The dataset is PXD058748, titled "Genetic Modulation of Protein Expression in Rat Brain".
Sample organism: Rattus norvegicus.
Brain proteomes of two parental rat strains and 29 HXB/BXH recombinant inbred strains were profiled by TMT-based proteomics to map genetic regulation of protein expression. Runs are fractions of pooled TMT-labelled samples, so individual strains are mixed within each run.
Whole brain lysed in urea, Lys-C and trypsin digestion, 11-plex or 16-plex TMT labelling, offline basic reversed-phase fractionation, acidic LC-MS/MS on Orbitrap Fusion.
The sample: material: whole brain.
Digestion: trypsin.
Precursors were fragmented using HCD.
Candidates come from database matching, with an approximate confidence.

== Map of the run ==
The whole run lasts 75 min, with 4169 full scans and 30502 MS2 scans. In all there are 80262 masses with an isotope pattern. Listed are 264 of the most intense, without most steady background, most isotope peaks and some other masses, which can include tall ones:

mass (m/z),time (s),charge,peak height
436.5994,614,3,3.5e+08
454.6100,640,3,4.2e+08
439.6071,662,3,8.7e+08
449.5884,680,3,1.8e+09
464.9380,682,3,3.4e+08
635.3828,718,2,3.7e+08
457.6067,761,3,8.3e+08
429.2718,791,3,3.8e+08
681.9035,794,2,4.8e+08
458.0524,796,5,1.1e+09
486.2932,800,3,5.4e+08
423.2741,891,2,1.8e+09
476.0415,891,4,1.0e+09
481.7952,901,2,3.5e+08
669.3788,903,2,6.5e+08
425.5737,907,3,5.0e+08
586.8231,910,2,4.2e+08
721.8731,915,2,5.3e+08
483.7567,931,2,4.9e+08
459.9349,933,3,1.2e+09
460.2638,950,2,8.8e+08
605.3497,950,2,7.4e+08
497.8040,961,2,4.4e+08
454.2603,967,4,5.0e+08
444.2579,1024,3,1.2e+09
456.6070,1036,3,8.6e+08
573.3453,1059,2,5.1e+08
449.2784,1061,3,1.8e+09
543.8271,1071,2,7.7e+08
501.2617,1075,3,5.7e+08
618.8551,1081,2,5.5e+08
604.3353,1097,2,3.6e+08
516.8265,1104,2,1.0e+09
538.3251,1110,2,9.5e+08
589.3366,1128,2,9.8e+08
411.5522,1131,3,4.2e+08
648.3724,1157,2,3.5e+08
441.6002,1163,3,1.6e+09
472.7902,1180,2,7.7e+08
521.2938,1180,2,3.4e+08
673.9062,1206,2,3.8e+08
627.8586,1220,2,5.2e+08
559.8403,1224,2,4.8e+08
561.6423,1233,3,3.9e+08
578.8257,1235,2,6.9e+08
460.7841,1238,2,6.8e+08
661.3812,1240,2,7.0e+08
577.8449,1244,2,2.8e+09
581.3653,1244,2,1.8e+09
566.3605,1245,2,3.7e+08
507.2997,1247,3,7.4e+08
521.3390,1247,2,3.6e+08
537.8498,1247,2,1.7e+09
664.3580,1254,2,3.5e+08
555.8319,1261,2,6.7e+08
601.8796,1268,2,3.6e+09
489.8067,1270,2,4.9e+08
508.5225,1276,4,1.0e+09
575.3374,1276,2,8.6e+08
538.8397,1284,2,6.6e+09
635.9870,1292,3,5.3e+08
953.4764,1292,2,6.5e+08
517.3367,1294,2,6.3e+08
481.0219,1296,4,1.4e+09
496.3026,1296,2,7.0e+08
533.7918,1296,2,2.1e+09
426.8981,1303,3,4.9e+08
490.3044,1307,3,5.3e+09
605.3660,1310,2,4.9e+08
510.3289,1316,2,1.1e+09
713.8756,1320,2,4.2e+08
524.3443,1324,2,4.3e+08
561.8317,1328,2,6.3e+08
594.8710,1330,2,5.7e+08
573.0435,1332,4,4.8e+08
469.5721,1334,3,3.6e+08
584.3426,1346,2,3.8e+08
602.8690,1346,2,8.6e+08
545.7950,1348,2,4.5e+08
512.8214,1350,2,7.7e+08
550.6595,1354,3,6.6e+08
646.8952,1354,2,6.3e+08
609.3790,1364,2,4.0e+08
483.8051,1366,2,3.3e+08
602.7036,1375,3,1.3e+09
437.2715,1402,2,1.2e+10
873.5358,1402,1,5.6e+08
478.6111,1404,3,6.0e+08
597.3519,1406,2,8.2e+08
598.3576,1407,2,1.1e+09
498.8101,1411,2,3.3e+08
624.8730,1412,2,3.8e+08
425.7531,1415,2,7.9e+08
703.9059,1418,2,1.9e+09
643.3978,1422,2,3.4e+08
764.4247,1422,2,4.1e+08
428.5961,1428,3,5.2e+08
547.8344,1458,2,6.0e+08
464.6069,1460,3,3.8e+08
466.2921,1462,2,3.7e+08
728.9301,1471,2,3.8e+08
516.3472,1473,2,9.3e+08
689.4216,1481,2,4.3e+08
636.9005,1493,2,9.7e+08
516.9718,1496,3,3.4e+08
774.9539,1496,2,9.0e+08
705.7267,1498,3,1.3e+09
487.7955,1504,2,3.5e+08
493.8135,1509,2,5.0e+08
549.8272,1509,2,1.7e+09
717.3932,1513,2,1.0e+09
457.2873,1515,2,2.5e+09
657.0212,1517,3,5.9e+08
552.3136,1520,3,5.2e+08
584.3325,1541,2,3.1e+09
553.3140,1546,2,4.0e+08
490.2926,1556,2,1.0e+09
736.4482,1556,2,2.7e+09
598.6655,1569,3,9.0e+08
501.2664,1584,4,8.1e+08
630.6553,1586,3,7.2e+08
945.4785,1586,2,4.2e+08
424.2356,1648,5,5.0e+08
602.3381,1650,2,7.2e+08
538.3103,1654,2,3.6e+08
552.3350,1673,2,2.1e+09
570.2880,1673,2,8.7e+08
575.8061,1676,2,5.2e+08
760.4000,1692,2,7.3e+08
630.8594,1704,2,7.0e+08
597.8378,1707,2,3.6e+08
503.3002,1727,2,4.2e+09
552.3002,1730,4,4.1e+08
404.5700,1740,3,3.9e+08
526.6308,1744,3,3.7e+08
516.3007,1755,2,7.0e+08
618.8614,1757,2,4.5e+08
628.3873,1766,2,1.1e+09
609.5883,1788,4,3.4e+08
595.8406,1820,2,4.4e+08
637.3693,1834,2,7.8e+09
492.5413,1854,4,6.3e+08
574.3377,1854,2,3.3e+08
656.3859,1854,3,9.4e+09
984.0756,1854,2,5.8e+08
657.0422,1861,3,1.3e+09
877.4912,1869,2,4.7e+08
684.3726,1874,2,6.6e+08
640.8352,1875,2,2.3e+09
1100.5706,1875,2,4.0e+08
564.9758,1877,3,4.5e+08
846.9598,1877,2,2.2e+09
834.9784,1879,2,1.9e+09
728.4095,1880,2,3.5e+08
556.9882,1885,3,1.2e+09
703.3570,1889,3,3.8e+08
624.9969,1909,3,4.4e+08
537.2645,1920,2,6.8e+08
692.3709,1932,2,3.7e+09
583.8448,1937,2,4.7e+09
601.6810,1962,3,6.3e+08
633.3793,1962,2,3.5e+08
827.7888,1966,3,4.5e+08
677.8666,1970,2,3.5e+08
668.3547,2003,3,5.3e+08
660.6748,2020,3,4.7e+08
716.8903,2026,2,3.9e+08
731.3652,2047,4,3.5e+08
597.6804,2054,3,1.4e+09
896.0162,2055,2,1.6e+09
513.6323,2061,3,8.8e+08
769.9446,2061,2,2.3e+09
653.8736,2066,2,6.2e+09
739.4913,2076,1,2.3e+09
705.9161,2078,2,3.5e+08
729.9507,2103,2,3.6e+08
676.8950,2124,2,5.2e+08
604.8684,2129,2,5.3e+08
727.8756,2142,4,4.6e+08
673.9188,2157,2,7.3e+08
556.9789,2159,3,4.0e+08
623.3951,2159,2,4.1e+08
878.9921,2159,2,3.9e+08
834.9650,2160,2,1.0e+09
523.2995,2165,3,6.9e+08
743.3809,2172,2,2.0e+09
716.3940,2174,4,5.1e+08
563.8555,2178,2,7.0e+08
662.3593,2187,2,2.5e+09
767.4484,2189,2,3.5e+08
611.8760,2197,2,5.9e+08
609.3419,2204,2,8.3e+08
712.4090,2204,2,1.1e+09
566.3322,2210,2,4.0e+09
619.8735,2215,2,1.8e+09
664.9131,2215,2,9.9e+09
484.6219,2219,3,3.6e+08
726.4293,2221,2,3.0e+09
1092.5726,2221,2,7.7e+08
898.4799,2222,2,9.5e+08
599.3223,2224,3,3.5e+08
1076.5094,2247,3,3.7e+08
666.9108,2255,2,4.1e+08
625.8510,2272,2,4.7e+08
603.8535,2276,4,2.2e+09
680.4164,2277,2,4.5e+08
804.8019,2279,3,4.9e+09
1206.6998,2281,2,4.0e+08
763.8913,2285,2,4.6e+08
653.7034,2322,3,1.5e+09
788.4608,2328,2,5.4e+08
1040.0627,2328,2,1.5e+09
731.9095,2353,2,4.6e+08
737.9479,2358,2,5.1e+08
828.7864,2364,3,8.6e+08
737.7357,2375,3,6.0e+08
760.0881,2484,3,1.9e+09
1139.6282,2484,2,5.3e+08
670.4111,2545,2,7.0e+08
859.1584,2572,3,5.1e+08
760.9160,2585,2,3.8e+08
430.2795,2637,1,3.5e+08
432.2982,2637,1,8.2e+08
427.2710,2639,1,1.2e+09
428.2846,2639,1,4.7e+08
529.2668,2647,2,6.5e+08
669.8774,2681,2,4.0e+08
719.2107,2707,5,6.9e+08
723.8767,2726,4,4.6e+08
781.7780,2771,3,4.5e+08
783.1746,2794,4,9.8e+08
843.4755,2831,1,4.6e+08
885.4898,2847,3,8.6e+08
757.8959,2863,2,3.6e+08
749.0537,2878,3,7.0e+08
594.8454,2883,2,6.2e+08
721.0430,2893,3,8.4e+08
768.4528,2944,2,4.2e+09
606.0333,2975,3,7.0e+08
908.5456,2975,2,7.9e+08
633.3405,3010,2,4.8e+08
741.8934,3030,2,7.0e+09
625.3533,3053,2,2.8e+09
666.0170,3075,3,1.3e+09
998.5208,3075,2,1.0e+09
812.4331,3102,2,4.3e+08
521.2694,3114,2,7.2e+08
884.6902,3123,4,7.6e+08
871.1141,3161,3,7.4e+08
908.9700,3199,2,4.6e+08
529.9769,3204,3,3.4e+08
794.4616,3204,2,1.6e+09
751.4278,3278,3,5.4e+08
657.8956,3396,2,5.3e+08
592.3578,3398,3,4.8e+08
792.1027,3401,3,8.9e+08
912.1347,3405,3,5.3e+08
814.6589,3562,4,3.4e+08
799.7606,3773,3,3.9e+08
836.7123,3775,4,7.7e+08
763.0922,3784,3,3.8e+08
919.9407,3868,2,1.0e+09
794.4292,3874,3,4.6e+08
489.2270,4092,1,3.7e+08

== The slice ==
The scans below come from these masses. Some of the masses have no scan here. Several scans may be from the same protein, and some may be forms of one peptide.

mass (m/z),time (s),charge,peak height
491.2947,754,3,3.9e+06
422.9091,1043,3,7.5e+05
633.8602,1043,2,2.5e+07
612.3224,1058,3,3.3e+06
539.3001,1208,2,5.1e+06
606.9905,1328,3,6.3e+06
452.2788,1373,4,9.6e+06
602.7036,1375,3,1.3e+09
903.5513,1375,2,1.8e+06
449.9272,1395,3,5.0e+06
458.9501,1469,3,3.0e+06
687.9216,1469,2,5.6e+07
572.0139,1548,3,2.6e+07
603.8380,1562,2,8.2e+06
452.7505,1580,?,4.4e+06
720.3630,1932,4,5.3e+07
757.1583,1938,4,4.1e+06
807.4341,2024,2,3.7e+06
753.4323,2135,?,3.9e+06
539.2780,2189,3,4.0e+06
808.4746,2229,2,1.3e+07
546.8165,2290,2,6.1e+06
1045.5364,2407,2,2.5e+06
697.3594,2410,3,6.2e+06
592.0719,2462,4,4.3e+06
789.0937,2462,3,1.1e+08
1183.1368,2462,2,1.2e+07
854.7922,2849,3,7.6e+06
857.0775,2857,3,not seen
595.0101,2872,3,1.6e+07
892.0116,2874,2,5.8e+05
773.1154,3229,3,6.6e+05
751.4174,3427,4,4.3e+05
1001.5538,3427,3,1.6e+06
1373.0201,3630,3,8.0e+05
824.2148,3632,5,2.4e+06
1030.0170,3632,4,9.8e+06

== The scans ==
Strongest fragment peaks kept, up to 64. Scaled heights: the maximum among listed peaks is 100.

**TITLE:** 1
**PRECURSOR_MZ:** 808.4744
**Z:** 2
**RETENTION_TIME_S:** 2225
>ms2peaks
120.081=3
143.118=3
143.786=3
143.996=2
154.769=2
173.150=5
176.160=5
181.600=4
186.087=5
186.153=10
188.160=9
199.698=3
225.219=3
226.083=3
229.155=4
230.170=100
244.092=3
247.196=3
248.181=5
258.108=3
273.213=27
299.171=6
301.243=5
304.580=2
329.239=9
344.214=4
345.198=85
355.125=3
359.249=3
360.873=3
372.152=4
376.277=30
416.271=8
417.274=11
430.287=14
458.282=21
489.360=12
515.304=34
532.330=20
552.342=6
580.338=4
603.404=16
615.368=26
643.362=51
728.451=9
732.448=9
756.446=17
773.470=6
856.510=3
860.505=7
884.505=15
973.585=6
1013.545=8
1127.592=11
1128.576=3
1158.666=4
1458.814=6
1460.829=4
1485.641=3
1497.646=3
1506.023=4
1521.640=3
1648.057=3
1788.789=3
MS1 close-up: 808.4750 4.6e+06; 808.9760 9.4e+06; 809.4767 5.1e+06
Ranked matches:
1) (+229.16)-DLGQLQENLK(+229.16) (99%)
Fragment ions: 186.087 internal GQ, 226.083 internal EN-18, 230.170 whole tag, 244.092 internal EN, 258.108 internal QE, 299.171 internal LGQ, 345.198 b1, 359.249 y1-17, 372.152 internal QEN, 376.277 y1, 430.287 a2, 458.282 b2, 489.360 y2, 515.304 b3, 603.404 y3, 615.368 a4, 643.362 b4, 728.451 a5, 732.448 y4, 756.446 b5, 856.510 a6, 860.505 y5, 884.505 b6, 973.585 y6, 1013.545 b7, 1127.592 b8, 1158.666 y8

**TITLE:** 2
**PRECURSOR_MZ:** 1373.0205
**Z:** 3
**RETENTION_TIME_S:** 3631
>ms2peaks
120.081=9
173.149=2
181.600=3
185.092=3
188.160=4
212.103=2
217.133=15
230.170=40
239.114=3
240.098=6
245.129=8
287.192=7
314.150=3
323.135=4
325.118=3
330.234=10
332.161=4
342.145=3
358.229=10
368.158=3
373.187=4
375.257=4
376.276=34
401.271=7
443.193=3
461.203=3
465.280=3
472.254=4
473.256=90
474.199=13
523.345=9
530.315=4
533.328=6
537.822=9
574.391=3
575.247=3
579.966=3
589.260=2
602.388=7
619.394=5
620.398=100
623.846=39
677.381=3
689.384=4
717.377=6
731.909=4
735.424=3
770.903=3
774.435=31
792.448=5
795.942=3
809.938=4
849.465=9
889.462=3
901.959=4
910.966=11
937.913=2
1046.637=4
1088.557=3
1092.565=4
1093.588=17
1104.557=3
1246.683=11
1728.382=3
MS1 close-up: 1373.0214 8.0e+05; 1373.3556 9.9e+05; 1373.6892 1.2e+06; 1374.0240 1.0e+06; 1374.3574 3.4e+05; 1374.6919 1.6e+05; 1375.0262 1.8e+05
Ranked matches:
1) (+229.16)-GADPFK(+229.16)GDPFQSDPFSEQQTAVTDPFGGDPFK(+229.16) (90%)
Fragment ions: 120.081 immonium F, 217.133 internal PF-28, 230.170 whole tag, 245.129 internal PF, 287.192 b1, 314.150 internal PFS-18, 330.234 a2, 332.161 internal PFS, 358.229 b2, 373.187 internal PFQ, 376.276 y1, 461.203 internal PFSE, 473.256 b3, 474.199 internal PFGGD, 523.345 y2, 530.315 internal K(+229.16)GD, 537.822 b6^2, 575.247 internal PFQSD, 589.260 internal PFSEQ, 602.388 y3-18, 620.398 y3, 623.846 b8^2, 677.381 internal FK(+229.16)GD, 689.384 a5, 717.377 b5, 735.424 y4, 774.435 y5-18, 792.448 y5, 809.938 b11^2, 849.465 y6, 901.959 b13-18^2, 910.966 b13^2, 1093.588 y8, 1246.683 b8

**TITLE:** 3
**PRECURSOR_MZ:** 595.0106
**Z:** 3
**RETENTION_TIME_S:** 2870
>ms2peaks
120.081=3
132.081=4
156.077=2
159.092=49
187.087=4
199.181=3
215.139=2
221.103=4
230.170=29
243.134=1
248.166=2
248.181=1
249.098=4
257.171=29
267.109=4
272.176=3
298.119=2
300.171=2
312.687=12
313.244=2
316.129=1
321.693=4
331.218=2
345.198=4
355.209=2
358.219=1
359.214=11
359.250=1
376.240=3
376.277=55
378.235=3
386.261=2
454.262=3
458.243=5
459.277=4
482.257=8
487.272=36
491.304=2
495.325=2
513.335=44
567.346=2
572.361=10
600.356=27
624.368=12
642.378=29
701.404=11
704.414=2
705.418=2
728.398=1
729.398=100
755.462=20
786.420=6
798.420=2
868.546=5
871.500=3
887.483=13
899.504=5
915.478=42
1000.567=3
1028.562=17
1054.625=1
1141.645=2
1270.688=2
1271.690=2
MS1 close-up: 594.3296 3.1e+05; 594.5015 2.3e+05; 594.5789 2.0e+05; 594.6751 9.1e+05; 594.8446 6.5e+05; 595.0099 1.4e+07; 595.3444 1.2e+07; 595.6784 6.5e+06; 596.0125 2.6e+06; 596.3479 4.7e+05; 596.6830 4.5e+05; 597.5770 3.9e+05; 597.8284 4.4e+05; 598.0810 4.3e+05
Ranked matches:
1) (+229.16)-EQIEWLIEHK(+229.16) (99%)
Fragment ions: 159.092 immonium W, 215.139 internal IE-28, 230.170 whole tag, 243.134 internal IE, 249.098 internal EH-18, 257.171 y2^2, 267.109 internal EH, 272.176 internal WL-28, 298.119 internal EW-18, 300.171 internal WL, 312.687 y3-18^2, 316.129 internal EW, 321.693 y3^2, 331.218 a1, 359.214 b1, 359.250 y1-17, 376.277 y1, 378.235 y4^2, 459.277 a2, 487.272 b2, 495.325 y2-18, 513.335 y2, 572.361 a3, 600.356 b3, 624.368 y3-18, 642.378 y3, 701.404 a4, 729.398 b4, 755.462 y4, 868.546 y5, 887.483 a5, 915.478 b5, 1000.567 a6, 1028.562 b6, 1054.625 y6, 1141.645 b7, 1270.688 b8, 1271.690 b8 iso1

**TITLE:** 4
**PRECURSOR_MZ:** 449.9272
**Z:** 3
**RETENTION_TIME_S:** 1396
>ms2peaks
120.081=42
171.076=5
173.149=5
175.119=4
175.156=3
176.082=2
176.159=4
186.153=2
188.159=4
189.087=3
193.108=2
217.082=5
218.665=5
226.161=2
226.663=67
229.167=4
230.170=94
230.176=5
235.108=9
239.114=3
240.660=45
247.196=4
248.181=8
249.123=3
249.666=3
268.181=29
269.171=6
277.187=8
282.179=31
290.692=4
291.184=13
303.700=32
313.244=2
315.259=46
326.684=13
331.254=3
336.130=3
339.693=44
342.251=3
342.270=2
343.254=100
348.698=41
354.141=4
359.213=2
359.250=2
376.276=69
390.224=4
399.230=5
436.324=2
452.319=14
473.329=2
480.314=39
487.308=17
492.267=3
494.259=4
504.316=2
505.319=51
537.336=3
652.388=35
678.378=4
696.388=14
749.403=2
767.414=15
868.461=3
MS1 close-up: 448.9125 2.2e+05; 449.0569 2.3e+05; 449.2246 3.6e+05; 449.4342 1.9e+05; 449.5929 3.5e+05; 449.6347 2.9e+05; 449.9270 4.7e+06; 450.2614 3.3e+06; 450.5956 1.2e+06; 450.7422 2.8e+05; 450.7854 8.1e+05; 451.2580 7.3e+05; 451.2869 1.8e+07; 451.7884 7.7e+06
Ranked matches:
1) (+229.16)-IHTDFEK(+229.16) (99%)
Fragment ions: 120.081 immonium F, 189.087 internal TD-28, 217.082 internal TD, 230.170 whole tag, 239.114 internal HT, 240.660 b2^2, 282.179 b3-18^2, 291.184 b3^2, 315.259 a1, 336.130 internal HTD-18, 339.693 b4-18^2, 343.254 b1, 348.698 b4^2, 354.141 internal HTD, 359.250 y1-17, 376.276 y1, 452.319 a2, 480.314 b2, 487.308 y2-18, 494.259 y6-18^2, 505.319 y2, 652.388 y3, 678.378 b4-18, 696.388 b4, 749.403 y4-18, 767.414 y4, 868.461 y5

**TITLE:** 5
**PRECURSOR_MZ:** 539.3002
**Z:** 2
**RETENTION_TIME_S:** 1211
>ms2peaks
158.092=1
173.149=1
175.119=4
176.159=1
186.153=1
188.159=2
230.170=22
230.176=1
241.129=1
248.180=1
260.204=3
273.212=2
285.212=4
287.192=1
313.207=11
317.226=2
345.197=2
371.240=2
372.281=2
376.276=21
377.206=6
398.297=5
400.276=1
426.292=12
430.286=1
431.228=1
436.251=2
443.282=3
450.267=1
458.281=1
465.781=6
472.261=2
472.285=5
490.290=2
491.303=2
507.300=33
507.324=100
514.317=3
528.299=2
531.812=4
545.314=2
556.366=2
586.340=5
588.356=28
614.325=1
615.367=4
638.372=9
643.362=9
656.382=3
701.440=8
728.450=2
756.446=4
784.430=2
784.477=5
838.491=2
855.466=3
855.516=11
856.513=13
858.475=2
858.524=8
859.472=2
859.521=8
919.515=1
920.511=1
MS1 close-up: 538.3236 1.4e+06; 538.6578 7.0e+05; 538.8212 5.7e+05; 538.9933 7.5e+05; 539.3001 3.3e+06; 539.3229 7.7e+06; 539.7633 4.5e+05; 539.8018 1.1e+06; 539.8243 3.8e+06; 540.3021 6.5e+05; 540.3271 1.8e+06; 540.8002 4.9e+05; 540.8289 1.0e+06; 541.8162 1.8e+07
Ranked matches:
1) (+229.16)-GLGGELM(+15.99)R (85%)
2) none of these (15%)
Fragment ions: 158.092 y1-17, 175.119 y1, 230.170 whole tag, 287.192 b1, 371.240 y3-64, 372.281 a2, 400.276 b2, 507.300 prec-64^2, 514.317 b4, 614.325 y6-64, 615.367 a5, 643.362 b5, 728.450 a6, 756.446 b6

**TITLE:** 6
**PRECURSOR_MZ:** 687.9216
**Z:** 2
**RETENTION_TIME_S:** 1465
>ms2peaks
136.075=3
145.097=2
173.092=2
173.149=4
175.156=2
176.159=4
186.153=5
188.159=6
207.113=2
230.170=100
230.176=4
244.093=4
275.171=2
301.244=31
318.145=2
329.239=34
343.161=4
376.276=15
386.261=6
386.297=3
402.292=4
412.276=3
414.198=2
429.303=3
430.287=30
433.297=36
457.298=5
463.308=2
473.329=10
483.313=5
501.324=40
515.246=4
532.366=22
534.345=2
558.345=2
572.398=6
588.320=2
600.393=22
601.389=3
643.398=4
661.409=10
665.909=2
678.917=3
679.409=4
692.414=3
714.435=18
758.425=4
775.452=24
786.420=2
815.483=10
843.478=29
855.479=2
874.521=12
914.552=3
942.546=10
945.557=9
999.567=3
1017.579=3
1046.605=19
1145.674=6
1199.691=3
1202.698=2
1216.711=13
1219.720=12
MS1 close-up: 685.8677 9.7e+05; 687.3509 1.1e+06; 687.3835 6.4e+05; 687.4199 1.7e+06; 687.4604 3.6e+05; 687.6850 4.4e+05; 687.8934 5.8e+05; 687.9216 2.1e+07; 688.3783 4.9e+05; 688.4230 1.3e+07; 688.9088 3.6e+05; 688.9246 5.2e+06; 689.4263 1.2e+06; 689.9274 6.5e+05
Ranked matches:
1) (+229.16)-VTAVNEVGK(+229.16) (99%)
Fragment ions: 145.097 internal TA-28, 173.092 internal TA, 230.170 whole tag, 244.093 internal NE, 301.244 a1, 329.239 b1, 343.161 internal VNE, 376.276 y1, 402.292 a2, 412.276 b2-18, 414.198 internal AVNE, 430.287 b2, 433.297 y2, 473.329 a3, 483.313 b3-18, 501.324 b3, 532.366 y3, 572.398 a4, 600.393 b4, 643.398 y4-18, 661.409 y4, 678.917 prec-18^2, 679.409 prec-17^2, 714.435 b5, 758.425 y5-17, 775.452 y5, 815.483 a6, 843.478 b6, 874.521 y6, 914.552 a7, 942.546 b7, 945.557 y7, 999.567 b8, 1046.605 y8

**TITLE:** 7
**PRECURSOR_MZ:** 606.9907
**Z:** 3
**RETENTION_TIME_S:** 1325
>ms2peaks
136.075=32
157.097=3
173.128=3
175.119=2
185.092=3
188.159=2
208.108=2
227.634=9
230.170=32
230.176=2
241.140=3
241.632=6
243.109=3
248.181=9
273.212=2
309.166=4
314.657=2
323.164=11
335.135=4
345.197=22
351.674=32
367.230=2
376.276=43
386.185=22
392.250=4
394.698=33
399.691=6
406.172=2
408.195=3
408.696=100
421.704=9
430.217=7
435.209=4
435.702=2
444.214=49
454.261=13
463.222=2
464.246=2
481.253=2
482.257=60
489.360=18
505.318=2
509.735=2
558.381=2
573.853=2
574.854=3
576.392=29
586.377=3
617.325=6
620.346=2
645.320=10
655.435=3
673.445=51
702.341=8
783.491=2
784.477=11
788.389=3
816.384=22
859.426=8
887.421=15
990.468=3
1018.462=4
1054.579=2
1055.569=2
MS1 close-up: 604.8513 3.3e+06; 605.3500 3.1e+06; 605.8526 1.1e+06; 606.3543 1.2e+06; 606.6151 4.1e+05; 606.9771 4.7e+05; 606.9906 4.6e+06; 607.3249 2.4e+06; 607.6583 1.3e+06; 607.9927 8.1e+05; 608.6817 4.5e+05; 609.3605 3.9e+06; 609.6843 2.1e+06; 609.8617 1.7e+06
Ranked matches:
1) (+229.16)-DHYGNAMQPSIK(+229.16) (99%)
Fragment ions: 136.075 immonium Y, 157.097 internal PS-28, 185.092 internal PS, 230.170 whole tag, 241.632 b2^2, 243.109 internal GNA, 323.164 b3^2, 335.135 internal YGN, 345.197 b1, 351.674 b4^2, 376.276 y1, 392.250 y5-18^2, 399.691 b5-18^2, 406.172 internal YGNA, 408.696 b5^2, 435.209 b6-18^2, 435.702 b6-17^2, 444.214 b6^2, 454.261 a2, 464.246 b2-18, 482.257 b2, 489.360 y2, 509.735 b7^2, 558.381 y3-18, 576.392 y3, 617.325 a3, 645.320 b3, 655.435 y4-18, 673.445 y4, 702.341 b4, 783.491 y5-18, 784.477 y5-17, 788.389 a5, 816.384 b5, 859.426 a6, 887.421 b6, 990.468 a7, 1018.462 b7

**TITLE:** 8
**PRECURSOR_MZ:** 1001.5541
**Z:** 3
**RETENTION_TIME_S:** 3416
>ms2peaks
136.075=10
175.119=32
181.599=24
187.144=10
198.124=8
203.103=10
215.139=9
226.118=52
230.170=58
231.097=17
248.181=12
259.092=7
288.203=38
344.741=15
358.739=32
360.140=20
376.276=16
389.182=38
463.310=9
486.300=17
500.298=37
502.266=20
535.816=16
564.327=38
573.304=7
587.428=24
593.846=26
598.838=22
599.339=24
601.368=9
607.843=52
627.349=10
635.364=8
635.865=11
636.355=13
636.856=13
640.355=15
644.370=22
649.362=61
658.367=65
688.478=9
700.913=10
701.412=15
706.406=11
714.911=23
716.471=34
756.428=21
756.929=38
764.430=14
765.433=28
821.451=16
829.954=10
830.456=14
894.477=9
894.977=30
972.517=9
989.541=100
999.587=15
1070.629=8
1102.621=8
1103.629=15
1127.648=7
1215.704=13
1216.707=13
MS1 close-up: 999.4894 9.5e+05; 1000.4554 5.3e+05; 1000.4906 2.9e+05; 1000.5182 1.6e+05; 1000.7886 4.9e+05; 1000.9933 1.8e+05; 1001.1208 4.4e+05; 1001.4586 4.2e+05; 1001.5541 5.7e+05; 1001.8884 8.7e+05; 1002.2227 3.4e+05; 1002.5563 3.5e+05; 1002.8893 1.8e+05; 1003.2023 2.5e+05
Ranked matches:
1) (+229.16)-K(+229.16)EPGEAGSTITEELIPQYLAELR (99%)
Fragment ions: 136.075 immonium Y, 175.119 y1, 187.144 internal TI-28, 198.124 internal PQ-28, 203.103 internal TE-28, 215.139 internal TI, 226.118 internal PQ, 230.170 whole tag, 231.097 internal TE, 259.092 internal EE, 288.203 y2, 358.739 b2^2, 360.140 internal TEE, 389.182 internal PQY, 500.298 b5^2, 502.266 internal IPQY, 535.816 b6^2, 564.327 b7^2, 573.304 internal PQYLA, 587.428 b1, 598.838 b8-18^2, 599.339 b8-18^2 iso1, 601.368 y5, 607.843 b8^2, 649.362 b9-18^2, 658.367 b9^2, 688.478 a2, 714.911 b10^2, 716.471 b2, 756.428 b11-18^2, 764.430 y6, 765.433 b11^2, 829.954 b12^2, 830.456 b12^2 iso1, 894.477 b13^2, 972.517 y8-17, 989.541 y8, 999.587 b5, 1070.629 b6, 1102.621 y9, 1127.648 b7, 1215.704 y10, 1216.707 y10 iso1

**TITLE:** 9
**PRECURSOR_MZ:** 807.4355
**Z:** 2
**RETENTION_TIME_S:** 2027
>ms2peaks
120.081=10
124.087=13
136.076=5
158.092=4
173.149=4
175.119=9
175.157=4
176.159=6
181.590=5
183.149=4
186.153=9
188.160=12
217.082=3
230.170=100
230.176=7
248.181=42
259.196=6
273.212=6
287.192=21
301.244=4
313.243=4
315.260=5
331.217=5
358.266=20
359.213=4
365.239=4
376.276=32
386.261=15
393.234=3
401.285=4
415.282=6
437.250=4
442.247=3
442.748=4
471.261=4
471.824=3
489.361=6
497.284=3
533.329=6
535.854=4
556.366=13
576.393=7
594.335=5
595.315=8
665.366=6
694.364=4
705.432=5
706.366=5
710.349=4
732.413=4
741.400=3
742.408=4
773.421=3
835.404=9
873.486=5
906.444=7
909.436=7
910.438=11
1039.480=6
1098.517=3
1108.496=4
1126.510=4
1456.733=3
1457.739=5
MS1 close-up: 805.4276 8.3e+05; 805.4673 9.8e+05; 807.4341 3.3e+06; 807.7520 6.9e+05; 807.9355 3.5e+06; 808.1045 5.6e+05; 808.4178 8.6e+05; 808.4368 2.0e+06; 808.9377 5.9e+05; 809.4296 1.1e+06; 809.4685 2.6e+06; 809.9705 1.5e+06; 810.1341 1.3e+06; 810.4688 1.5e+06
Ranked matches:
1) (+229.16)-GVFC(+57.02)TDESIK(+229.16) (90%)
Fragment ions: 120.081 immonium F, 230.170 whole tag, 259.196 a1, 287.192 b1, 358.266 a2, 376.276 y1, 386.261 b2, 489.361 y2, 533.329 b3, 576.393 y3, 705.432 y4, 909.436 b6

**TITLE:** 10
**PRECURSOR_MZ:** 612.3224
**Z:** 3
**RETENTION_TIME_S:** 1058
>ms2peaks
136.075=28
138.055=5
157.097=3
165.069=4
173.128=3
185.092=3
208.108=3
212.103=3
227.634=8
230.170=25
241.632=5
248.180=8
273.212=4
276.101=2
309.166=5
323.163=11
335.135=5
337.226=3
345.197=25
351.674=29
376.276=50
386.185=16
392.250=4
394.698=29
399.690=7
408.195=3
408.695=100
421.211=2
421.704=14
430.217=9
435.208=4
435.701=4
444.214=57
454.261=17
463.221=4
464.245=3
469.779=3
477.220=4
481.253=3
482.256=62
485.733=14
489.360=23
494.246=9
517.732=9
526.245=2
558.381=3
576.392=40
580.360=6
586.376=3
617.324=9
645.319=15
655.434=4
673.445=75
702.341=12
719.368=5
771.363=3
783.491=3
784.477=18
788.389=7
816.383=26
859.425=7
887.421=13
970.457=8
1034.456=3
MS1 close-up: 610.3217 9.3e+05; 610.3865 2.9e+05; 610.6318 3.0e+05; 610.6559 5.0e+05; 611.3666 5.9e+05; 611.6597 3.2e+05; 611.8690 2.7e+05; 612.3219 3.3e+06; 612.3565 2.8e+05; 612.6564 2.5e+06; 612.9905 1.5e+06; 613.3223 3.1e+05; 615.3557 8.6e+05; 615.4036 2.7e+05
Compared with scan 7, this peptide measures about 16.00 Da heavier. Shared peaks include scan 7's b5, b5^2, b6, b6^2, y1, y2, y3 and y4. Moved by the same mass, divided by the ion's charge: scan 7's b7 to 1034.456, b7^2 to 517.732.
Ranked matches:
1) (+229.16)-DHYGNAM(+15.99)QPSIK(+229.16) (99%)
Fragment ions: 136.075 immonium Y, 157.097 internal PS-28, 185.092 internal PS, 230.170 whole tag, 241.632 b2^2, 276.101 internal M(+15.99)Q, 323.163 b3^2, 335.135 internal YGN, 337.226 y4^2, 345.197 b1, 351.674 b4^2, 376.276 y1, 392.250 y5-18^2, 399.690 b5-18^2, 408.695 b5^2, 435.208 b6-18^2, 435.701 b6-17^2, 444.214 b6^2, 454.261 a2, 464.245 b2-18, 482.256 b2, 489.360 y2, 517.732 b7^2, 558.381 y3-18, 576.392 y3, 617.324 a3, 645.319 b3, 655.434 y4-18, 673.445 y4, 702.341 b4, 783.491 y5-18, 784.477 y5-17, 788.389 a5, 816.383 b5, 859.425 a6, 887.421 b6, 970.457 b7-64, 1034.456 b7

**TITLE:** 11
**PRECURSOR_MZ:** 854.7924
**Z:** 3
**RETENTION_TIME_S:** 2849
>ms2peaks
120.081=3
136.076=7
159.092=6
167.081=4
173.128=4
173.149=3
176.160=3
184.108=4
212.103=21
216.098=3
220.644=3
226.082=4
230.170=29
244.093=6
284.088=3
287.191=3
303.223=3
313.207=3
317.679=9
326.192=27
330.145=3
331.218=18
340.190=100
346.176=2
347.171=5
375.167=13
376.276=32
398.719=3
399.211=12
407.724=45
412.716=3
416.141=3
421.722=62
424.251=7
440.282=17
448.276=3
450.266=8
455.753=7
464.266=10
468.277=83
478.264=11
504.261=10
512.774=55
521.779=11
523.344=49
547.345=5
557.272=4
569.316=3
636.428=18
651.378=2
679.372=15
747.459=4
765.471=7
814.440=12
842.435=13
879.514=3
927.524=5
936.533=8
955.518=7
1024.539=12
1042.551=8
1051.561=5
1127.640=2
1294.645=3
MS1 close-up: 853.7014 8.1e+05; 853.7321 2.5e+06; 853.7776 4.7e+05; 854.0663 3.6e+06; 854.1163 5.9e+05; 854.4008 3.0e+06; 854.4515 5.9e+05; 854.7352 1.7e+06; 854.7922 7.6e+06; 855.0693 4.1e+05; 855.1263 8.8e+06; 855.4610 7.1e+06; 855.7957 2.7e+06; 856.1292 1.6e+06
Ranked matches:
1) (+229.16)-THPNYISIINEDGNEIFK(+229.16) (99%)
Fragment ions: 120.081 immonium F, 136.076 immonium Y, 184.108 internal PN-28, 212.103 internal PN, 216.098 internal NE-28, 226.082 internal NE-18, 230.170 whole tag, 244.093 internal NE, 303.223 a1, 331.218 b1, 340.190 b4^2, 375.167 internal PNY, 376.276 y1, 412.716 b5-18^2, 416.141 internal NEDG, 421.722 b5^2, 440.282 a2, 450.266 b2-18, 468.277 b2, 478.264 b6^2, 512.774 b7-18^2, 521.779 b7^2, 523.344 y2, 569.316 b8-18^2, 636.428 y3, 651.378 a4, 679.372 b4, 747.459 y4-18, 765.471 y4, 814.440 a5, 842.435 b5, 879.514 y5, 927.524 a6, 936.533 y6, 955.518 b6, 1024.539 b7-18, 1042.551 b7, 1051.561 y7, 1294.645 y9

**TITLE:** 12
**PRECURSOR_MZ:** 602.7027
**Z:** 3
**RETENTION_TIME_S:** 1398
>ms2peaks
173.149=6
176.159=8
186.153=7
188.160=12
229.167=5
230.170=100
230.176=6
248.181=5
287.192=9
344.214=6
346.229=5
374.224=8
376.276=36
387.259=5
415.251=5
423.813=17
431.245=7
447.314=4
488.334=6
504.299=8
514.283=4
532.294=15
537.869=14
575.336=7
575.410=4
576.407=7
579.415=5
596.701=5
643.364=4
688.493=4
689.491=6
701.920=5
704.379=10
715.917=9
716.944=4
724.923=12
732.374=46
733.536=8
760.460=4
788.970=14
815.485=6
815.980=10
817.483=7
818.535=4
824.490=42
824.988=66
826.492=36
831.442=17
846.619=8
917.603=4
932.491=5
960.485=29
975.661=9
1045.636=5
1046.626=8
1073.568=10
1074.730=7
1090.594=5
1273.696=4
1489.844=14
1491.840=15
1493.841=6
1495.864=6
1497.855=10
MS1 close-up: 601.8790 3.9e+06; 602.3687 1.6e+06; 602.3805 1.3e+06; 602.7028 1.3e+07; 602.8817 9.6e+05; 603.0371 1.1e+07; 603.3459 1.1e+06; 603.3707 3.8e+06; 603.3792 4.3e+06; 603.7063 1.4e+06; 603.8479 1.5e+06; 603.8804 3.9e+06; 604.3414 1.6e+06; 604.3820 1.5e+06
Ranked matches:
1) (+229.16)-GSGTAEVELK(+229.16)K(+229.16) (99%)
Fragment ions: 230.170 whole tag, 287.192 b1, 346.229 a2, 374.224 b2, 376.276 y1, 423.813 y3^2, 431.245 b3, 488.334 y4^2, 504.299 a4, 514.283 b4-18, 532.294 b4, 537.869 y5^2, 596.701 prec-18^3, 704.379 a6, 715.917 b10^2, 716.944 y9^2, 732.374 b6, 733.536 y2, 760.460 y10^2, 831.442 b7, 846.619 y3, 932.491 a8, 960.485 b8, 975.661 y4, 1073.568 b9, 1074.730 y5

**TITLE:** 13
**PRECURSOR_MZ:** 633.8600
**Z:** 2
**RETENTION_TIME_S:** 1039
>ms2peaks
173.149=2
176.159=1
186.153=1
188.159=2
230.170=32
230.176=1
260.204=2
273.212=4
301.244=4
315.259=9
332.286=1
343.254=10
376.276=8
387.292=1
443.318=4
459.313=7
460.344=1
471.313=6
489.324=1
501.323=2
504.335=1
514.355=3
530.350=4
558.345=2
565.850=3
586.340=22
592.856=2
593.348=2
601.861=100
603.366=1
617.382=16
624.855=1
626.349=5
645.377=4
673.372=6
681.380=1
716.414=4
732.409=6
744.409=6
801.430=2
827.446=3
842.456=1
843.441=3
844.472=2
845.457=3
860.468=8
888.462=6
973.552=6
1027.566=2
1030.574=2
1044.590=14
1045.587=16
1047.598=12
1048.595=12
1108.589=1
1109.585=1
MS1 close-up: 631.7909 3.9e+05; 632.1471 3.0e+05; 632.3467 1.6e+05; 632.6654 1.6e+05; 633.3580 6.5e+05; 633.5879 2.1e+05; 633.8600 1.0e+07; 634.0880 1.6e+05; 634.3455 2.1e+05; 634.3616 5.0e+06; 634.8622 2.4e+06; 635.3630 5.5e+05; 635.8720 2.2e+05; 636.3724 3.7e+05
Ranked matches:
1) (+229.16)-LQDSAM(+15.99)K(+229.16) (99%)
Fragment ions: 230.170 whole tag, 315.259 a1, 343.254 b1, 376.276 y1, 443.318 a2, 459.313 y2-64, 471.313 b2, 530.350 y3-64, 558.345 a3, 586.340 b3, 601.861 prec-64^2, 617.382 y4-64, 624.855 prec-18^2, 645.377 a4, 673.372 b4, 681.380 y4, 716.414 a5, 732.409 y5-64, 744.409 b5, 827.446 b6-64, 860.468 y6-64

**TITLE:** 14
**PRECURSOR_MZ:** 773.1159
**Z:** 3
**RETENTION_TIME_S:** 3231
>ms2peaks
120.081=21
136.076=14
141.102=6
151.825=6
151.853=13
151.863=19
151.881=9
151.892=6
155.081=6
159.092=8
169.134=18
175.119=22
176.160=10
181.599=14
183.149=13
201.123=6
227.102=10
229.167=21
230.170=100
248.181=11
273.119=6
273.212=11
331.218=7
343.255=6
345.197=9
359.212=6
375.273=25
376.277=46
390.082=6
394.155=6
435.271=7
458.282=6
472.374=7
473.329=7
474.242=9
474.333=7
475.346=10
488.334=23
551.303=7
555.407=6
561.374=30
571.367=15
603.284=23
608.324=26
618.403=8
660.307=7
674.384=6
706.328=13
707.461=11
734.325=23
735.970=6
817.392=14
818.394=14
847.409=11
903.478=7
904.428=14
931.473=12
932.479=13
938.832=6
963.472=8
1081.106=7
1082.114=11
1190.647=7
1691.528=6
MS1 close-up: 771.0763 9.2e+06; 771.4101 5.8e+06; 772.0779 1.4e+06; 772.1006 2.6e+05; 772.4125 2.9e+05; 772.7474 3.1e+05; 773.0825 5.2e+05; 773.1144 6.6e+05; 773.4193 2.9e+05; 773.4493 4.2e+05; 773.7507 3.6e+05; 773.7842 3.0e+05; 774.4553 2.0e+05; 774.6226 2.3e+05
Ranked matches:
1) (+229.16)-DEEMIGPIIDK(+229.16)LEK(+229.16) (99%)
Fragment ions: 230.170 whole tag, 345.197 b1, 376.277 y1, 474.242 b2, 488.334 y4^2, 603.284 b3, 618.403 y3, 706.328 a4, 707.461 y8^2, 734.325 b4, 735.970 y9^2, 847.409 b5, 904.428 b6

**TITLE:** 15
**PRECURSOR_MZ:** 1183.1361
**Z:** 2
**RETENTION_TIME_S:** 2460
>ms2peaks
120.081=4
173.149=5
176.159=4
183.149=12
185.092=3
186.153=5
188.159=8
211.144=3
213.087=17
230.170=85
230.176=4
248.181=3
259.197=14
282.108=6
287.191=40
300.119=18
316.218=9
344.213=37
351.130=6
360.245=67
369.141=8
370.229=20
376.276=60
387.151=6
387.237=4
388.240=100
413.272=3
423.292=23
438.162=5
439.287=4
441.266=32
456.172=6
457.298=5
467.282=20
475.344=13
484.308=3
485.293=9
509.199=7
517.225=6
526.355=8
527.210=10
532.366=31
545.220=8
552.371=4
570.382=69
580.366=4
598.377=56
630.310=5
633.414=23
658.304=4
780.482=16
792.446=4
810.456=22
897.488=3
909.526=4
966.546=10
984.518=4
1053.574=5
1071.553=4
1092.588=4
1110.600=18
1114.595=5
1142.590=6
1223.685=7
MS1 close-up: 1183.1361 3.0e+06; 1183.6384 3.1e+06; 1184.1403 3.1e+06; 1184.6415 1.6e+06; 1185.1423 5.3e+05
Ranked matches:
1) (+229.16)-GTPIPDSSSALGSGEFTGVK(+229.16) (99%)
Fragment ions: 120.081 immonium F, 183.149 internal PI-28, 185.092 internal PD-28, 211.144 internal PI, 213.087 internal PD, 230.170 whole tag, 259.197 a1, 282.108 internal PDS-18, 287.191 b1, 300.119 internal PDS, 360.245 a2, 370.229 b2-18, 376.276 y1, 387.151 internal PDSS, 388.240 b2, 457.298 a3, 467.282 b3-18, 475.344 y2, 485.293 b3, 532.366 y3, 545.220 internal PDSSSA, 570.382 a4, 580.366 b4-18, 598.377 b4, 633.414 y4, 780.482 y5, 792.446 b6-18, 810.456 b6, 897.488 b7, 909.526 y6, 966.546 y7, 984.518 b8, 1053.574 y8, 1071.553 b9, 1092.588 y9-18, 1110.600 y9, 1114.595 a10, 1142.590 b10, 1223.685 y10

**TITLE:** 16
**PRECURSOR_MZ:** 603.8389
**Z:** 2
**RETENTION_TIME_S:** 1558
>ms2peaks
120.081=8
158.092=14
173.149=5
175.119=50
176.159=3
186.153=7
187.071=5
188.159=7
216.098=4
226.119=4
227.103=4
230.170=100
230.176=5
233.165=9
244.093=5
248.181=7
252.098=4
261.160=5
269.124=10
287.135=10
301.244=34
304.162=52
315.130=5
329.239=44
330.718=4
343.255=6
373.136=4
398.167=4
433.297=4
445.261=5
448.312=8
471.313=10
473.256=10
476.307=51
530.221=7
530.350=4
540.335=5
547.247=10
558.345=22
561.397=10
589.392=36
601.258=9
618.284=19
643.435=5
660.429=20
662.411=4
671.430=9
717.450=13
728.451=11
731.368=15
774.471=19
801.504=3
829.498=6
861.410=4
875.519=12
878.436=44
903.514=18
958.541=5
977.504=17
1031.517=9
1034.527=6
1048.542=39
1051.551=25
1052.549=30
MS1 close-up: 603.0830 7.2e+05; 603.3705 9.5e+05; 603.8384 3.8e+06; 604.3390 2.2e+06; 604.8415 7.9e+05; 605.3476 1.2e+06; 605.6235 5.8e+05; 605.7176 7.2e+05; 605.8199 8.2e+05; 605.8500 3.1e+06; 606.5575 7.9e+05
Ranked matches:
1) (+229.16)-VFIAGGEER (99%)
Fragment ions: 120.081 immonium F, 158.092 y1-17, 175.119 y1, 187.071 internal GE, 230.170 whole tag, 233.165 internal FI-28, 244.093 internal GGE, 261.160 internal FI, 287.135 y2-17, 301.244 a1, 304.162 y2, 315.130 internal AGGE, 329.239 b1, 373.136 internal GGEE, 448.312 a2, 476.307 b2, 530.221 y5-17, 547.247 y5, 561.397 a3, 589.392 b3, 601.258 y6-17, 618.284 y6, 660.429 b4, 717.450 b5, 731.368 y7, 774.471 b6, 861.410 y8-17, 875.519 a7, 878.436 y8, 903.514 b7

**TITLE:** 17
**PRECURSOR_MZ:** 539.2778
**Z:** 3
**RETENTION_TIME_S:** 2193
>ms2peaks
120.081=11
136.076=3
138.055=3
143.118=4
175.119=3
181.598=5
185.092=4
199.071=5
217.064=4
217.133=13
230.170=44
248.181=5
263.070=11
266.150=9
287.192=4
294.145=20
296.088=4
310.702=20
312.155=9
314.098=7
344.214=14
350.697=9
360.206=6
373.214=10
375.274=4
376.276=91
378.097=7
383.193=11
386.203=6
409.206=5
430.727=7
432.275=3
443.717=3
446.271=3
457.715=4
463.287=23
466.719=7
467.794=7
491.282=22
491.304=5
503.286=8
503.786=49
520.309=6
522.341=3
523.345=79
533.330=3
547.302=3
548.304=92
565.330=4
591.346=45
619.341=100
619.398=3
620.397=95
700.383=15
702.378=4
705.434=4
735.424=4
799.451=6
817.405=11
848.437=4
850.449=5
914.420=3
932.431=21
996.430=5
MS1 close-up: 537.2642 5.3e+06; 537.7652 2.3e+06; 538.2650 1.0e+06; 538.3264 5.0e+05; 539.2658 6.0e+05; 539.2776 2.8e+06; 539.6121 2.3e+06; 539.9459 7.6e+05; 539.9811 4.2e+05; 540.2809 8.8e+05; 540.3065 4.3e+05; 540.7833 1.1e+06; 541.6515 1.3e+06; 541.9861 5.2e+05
Ranked matches:
1) (+229.16)-GGFGAM(+15.99)DDPFK(+229.16) (99%)
Fragment ions: 120.081 immonium F, 230.170 whole tag, 263.070 internal M(+15.99)D, 287.192 b1, 310.702 y3^2, 344.214 b2, 376.276 y1, 378.097 internal M(+15.99)DD, 463.287 a3, 491.282 b3, 520.309 a4, 523.345 y2, 548.304 b4, 591.346 a5, 619.341 b5, 620.397 y3, 702.378 b6-64, 735.424 y4, 817.405 b7-64, 850.449 y5, 932.431 b8-64, 996.430 b8

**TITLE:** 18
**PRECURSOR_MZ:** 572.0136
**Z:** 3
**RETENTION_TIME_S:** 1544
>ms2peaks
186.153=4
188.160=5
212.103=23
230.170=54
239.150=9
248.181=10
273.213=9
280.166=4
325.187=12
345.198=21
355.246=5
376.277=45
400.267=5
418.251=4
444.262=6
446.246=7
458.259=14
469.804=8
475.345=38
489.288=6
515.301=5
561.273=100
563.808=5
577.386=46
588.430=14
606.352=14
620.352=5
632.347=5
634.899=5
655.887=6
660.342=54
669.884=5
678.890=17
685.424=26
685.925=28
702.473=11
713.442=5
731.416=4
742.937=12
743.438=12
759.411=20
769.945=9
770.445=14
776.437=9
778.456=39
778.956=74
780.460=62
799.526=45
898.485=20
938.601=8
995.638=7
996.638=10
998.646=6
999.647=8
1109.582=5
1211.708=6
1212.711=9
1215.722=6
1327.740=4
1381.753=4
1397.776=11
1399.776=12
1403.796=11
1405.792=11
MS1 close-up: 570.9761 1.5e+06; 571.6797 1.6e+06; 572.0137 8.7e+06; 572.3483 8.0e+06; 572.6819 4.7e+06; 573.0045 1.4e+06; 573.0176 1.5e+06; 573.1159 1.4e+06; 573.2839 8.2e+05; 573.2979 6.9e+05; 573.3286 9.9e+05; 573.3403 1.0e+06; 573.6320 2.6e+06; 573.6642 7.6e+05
Ranked matches:
1) (+229.16)-DTDVVRPNIVK(+229.16) (99%)
Fragment ions: 212.103 internal PN, 230.170 whole tag, 325.187 internal PNI, 345.198 b1, 355.246 internal VVR, 376.277 y1, 400.267 y5^2, 418.251 a2, 446.246 b2, 458.259 b6^2, 469.804 y6-17^2, 475.345 y2, 561.273 b3, 563.808 b8^2, 577.386 y8^2, 588.430 y3, 620.352 b9^2, 632.347 a4, 634.899 y9^2, 660.342 b4, 669.884 b10^2, 685.424 y10^2, 685.925 y10^2 iso1, 702.473 y4, 731.416 a5, 759.411 b5, 799.526 y5, 898.485 b6-17, 938.601 y6-17, 1109.582 b8-17

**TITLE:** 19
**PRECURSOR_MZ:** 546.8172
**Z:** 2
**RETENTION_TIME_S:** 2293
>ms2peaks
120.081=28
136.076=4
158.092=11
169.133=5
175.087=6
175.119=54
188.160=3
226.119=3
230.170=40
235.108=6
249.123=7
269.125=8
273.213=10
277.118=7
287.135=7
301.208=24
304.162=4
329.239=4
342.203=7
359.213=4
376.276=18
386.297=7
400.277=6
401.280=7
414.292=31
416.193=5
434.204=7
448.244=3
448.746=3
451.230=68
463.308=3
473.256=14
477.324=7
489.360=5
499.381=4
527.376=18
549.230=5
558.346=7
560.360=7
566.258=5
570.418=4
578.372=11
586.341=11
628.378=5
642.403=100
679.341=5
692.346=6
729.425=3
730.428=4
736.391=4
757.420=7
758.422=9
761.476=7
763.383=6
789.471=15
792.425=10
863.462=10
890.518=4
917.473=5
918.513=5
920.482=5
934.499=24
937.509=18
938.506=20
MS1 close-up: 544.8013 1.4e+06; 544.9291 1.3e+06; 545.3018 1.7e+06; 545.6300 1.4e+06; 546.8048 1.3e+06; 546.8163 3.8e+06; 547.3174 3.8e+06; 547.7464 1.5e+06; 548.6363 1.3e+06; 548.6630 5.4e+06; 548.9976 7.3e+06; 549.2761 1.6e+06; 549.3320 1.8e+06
Ranked matches:
1) (+229.16)-ALLDFER (99%)
Fragment ions: 120.081 immonium F, 158.092 y1-17, 175.119 y1, 230.170 whole tag, 249.123 internal FE-28, 273.213 a1, 277.118 internal FE, 287.135 y2-17, 301.208 b1, 304.162 y2, 342.203 internal LLD, 386.297 a2, 414.292 b2, 434.204 y3-17, 451.230 y3, 499.381 a3, 527.376 b3, 549.230 y4-17, 566.258 y4, 642.403 b4, 679.341 y5, 761.476 a5, 789.471 b5, 792.425 y6, 890.518 a6, 918.513 b6

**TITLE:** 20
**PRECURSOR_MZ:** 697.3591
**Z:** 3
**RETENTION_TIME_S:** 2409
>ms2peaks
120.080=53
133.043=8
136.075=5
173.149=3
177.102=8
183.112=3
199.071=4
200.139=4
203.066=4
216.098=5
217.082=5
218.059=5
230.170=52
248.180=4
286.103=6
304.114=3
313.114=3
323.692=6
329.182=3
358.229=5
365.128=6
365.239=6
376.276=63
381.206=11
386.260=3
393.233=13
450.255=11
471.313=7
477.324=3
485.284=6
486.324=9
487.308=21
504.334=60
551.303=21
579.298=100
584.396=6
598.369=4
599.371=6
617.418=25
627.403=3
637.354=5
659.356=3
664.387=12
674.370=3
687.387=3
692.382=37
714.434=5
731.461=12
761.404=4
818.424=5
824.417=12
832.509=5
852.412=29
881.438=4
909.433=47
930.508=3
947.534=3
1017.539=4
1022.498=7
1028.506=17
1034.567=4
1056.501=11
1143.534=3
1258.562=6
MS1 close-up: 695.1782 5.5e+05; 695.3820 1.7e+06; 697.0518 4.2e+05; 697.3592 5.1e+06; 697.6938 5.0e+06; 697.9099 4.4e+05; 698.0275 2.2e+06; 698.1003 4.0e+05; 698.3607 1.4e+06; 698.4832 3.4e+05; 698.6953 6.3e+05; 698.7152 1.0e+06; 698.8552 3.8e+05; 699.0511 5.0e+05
Ranked matches:
1) (+229.16)-YGEIC(+57.02)GFSDTNLQK(+229.16) (99%)
Fragment ions: 120.080 immonium F, 133.043 immonium C(cam), 136.075 immonium Y, 199.071 internal DT-18, 203.066 internal SD, 216.098 internal TN, 217.082 internal DT, 218.059 internal C(+57.02)G, 230.170 whole tag, 286.103 internal SDT-18, 304.114 internal SDT, 329.182 internal TNL, 365.128 internal C(+57.02)GF, 365.239 a1, 376.276 y1, 393.233 b1, 450.255 b2, 486.324 y2-18, 487.308 y2-17, 504.334 y2, 551.303 a3, 579.298 b3, 617.418 y3, 664.387 a4, 674.370 b4-18, 692.382 b4, 714.434 y4-17, 731.461 y4, 824.417 a5, 832.509 y5, 852.412 b5, 881.438 a6, 909.433 b6, 930.508 y6-17, 947.534 y6, 1017.539 y7-17, 1028.506 a7, 1034.567 y7, 1056.501 b7, 1143.534 b8, 1258.562 b9

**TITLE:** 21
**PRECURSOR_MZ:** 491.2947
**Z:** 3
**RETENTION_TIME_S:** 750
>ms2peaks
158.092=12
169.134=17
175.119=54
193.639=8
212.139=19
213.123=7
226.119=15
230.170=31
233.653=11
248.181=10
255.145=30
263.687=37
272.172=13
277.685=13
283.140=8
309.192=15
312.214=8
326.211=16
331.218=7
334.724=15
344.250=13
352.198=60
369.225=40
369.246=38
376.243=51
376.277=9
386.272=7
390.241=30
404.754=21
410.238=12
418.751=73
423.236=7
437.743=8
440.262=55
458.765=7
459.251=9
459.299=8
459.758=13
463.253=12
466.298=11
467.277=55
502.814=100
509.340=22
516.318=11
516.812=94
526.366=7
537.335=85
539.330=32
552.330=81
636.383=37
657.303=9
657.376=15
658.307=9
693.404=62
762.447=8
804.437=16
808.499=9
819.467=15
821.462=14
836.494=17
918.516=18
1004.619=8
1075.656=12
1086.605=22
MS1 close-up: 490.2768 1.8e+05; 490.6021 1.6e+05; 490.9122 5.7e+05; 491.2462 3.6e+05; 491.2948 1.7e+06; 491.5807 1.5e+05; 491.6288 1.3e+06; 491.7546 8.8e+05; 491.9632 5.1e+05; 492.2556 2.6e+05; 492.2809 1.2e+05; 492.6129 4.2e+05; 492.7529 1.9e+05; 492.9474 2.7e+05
Ranked matches:
1) (+229.16)-RPAPQGPVAPPR (99%)
Fragment ions: 158.092 y1-17, 175.119 y1, 193.639 b1^2, 226.119 internal PQ, 230.170 whole tag, 233.653 b2-17^2, 255.145 y2-17, 272.172 y2, 277.685 b3^2, 283.140 internal PQG, 326.211 b4^2, 352.198 y3-17, 369.225 y3, 386.272 b1, 390.241 b5^2, 410.238 b6-17^2, 418.751 b6^2, 423.236 y4-17, 440.262 y4, 458.765 b7-17^2, 459.758 y9^2, 466.298 b2-17, 467.277 b7^2, 516.812 b8^2, 526.366 a3, 537.335 b3-17, 539.330 y5, 552.330 b9^2, 636.383 y6, 693.404 y7, 762.447 b5-17, 804.437 y8-17, 808.499 a6, 819.467 b6-17, 821.462 y8, 836.494 b6, 918.516 y9, 1086.605 y11

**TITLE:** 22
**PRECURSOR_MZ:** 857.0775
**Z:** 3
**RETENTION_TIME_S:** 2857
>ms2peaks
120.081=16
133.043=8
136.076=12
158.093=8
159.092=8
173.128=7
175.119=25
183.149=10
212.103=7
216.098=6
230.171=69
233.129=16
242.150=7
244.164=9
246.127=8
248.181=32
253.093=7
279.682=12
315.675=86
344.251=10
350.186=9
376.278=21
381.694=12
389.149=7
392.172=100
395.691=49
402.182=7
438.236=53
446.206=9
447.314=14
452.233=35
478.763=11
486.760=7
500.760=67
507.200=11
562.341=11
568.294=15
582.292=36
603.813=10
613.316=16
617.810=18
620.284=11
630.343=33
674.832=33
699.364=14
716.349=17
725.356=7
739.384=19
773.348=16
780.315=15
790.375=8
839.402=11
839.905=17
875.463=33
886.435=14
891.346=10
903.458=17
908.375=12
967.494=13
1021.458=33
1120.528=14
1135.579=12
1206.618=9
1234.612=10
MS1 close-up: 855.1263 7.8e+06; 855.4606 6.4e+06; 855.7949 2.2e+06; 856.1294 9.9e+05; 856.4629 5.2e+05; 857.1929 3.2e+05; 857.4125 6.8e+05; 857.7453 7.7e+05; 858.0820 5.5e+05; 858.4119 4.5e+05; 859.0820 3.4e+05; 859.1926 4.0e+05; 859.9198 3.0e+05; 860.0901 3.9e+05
Ranked matches:
1) (+229.16)-REDC(+57.02)LPYANTVLQC(+57.02)LDGC(+57.02)R (99%)
Fragment ions: 133.043 immonium C(cam), 136.076 immonium Y, 158.093 y1-17, 175.119 y1, 216.098 internal NT, 230.171 whole tag, 242.150 internal LQ, 315.675 b3^2, 389.149 internal DC(+57.02)L, 392.172 y3, 395.691 b4^2, 402.182 internal LQC(+57.02), 446.206 internal PYAN, 452.233 b5^2, 500.760 b6^2, 507.200 y4, 582.292 b7^2, 613.316 b3-17, 617.810 b8^2, 620.284 y5, 630.343 b3, 674.832 b9^2, 716.349 b10-18^2, 725.356 b10^2, 773.348 b4-17, 780.315 y6, 790.375 b4, 875.463 a5, 886.435 b5-17, 891.346 y7-17, 903.458 b5, 908.375 y7, 1021.458 y8, 1120.528 y9, 1206.618 a8, 1234.612 b8

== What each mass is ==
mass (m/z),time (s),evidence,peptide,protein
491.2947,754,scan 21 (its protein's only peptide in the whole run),(+229.16)-RPAPQGPVAPPR,Tmem74b (rests on one peptide)
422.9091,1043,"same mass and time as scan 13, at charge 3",(+229.16)-LQDSAM(+15.99)K(+229.16),Cul5
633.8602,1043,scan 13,(+229.16)-LQDSAM(+15.99)K(+229.16),Cul5
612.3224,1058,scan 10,(+229.16)-DHYGNAM(+15.99)QPSIK(+229.16),Phyhipl
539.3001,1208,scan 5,(+229.16)-GLGGELM(+15.99)R,Tubulin-specific chaperone D (A6HLP7)
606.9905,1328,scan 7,(+229.16)-DHYGNAMQPSIK(+229.16),Phyhipl
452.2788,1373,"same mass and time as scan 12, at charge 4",(+229.16)-GSGTAEVELK(+229.16)K(+229.16),Pkm
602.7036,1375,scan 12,(+229.16)-GSGTAEVELK(+229.16)K(+229.16),Pkm
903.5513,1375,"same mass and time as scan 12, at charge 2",(+229.16)-GSGTAEVELK(+229.16)K(+229.16),Pkm
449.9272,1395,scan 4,(+229.16)-IHTDFEK(+229.16),Ola1
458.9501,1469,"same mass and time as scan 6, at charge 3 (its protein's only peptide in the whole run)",(+229.16)-VTAVNEVGK(+229.16),Chl1 (rests on one peptide)
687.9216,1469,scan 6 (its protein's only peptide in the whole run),(+229.16)-VTAVNEVGK(+229.16),Chl1 (rests on one peptide)
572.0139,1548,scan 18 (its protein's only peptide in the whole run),(+229.16)-DTDVVRPNIVK(+229.16),Mrps6 (rests on one peptide)
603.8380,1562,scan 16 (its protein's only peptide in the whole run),(+229.16)-VFIAGGEER,Ptk7 (rests on one peptide)
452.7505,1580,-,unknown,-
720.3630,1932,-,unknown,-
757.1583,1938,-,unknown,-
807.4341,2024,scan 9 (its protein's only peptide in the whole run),(+229.16)-GVFC(+57.02)TDESIK(+229.16),Plpp1 (rests on one peptide)
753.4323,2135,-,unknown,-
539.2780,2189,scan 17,(+229.16)-GGFGAM(+15.99)DDPFK(+229.16),Eps15l1
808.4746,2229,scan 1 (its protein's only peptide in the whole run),(+229.16)-DLGQLQENLK(+229.16),Ccar1 (rests on one peptide)
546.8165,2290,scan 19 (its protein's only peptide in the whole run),(+229.16)-ALLDFER,Sgsm3 (rests on one peptide)
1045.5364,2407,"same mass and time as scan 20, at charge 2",(+229.16)-YGEIC(+57.02)GFSDTNLQK(+229.16),Nlrx1
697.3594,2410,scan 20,(+229.16)-YGEIC(+57.02)GFSDTNLQK(+229.16),Nlrx1
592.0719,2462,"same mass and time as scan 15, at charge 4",(+229.16)-GTPIPDSSSALGSGEFTGVK(+229.16),Eps15l1
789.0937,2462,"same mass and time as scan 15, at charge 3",(+229.16)-GTPIPDSSSALGSGEFTGVK(+229.16),Eps15l1
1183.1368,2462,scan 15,(+229.16)-GTPIPDSSSALGSGEFTGVK(+229.16),Eps15l1
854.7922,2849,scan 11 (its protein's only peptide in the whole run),(+229.16)-THPNYISIINEDGNEIFK(+229.16),Folh1 (rests on one peptide)
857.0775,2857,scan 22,(+229.16)-REDC(+57.02)LPYANTVLQC(+57.02)LDGC(+57.02)R,Tubulin-specific chaperone D (A6HLP7)
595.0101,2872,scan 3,(+229.16)-EQIEWLIEHK(+229.16),Cul5
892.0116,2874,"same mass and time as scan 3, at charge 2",(+229.16)-EQIEWLIEHK(+229.16),Cul5
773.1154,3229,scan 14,(+229.16)-DEEMIGPIIDK(+229.16)LEK(+229.16),Ola1
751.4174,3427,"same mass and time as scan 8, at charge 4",(+229.16)-K(+229.16)EPGEAGSTITEELIPQYLAELR,Tubulin-specific chaperone D (A6HLP7)
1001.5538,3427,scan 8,(+229.16)-K(+229.16)EPGEAGSTITEELIPQYLAELR,Tubulin-specific chaperone D (A6HLP7)
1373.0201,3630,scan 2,(+229.16)-GADPFK(+229.16)GDPFQSDPFSEQQTAVTDPFGGDPFK(+229.16),Eps15l1
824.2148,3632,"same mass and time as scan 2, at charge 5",(+229.16)-GADPFK(+229.16)GDPFQSDPFSEQQTAVTDPFGGDPFK(+229.16),Eps15l1
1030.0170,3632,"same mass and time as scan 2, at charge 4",(+229.16)-GADPFK(+229.16)GDPFQSDPFSEQQTAVTDPFGGDPFK(+229.16),Eps15l1

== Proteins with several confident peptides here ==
- Scans 2, 15 and 17: 3 peptides of Epidermal growth factor receptor substrate 15-like 1 (Eps15l1, A0A8I6A726). These scans cover residues 365-384, 592-602 and 633-664 of its 925 residues.
- Scans 3 and 13: 2 peptides of Cullin-5 (Cul5, Q9JJ31). These scans cover residues 155-161 and 755-764 of its 780 residues.
- Scans 4 and 14: 2 peptides of Obg-like ATPase 1 (Ola1, A0JPJ7). These scans cover residues 156-169 and 334-340 of its 396 residues.
- Scans 5, 8 and 22: 3 peptides of Tubulin-specific chaperone D (rCG_35584, A6HLP7). These scans cover residues 266-284, 647-654 and 720-742 of its 1172 residues.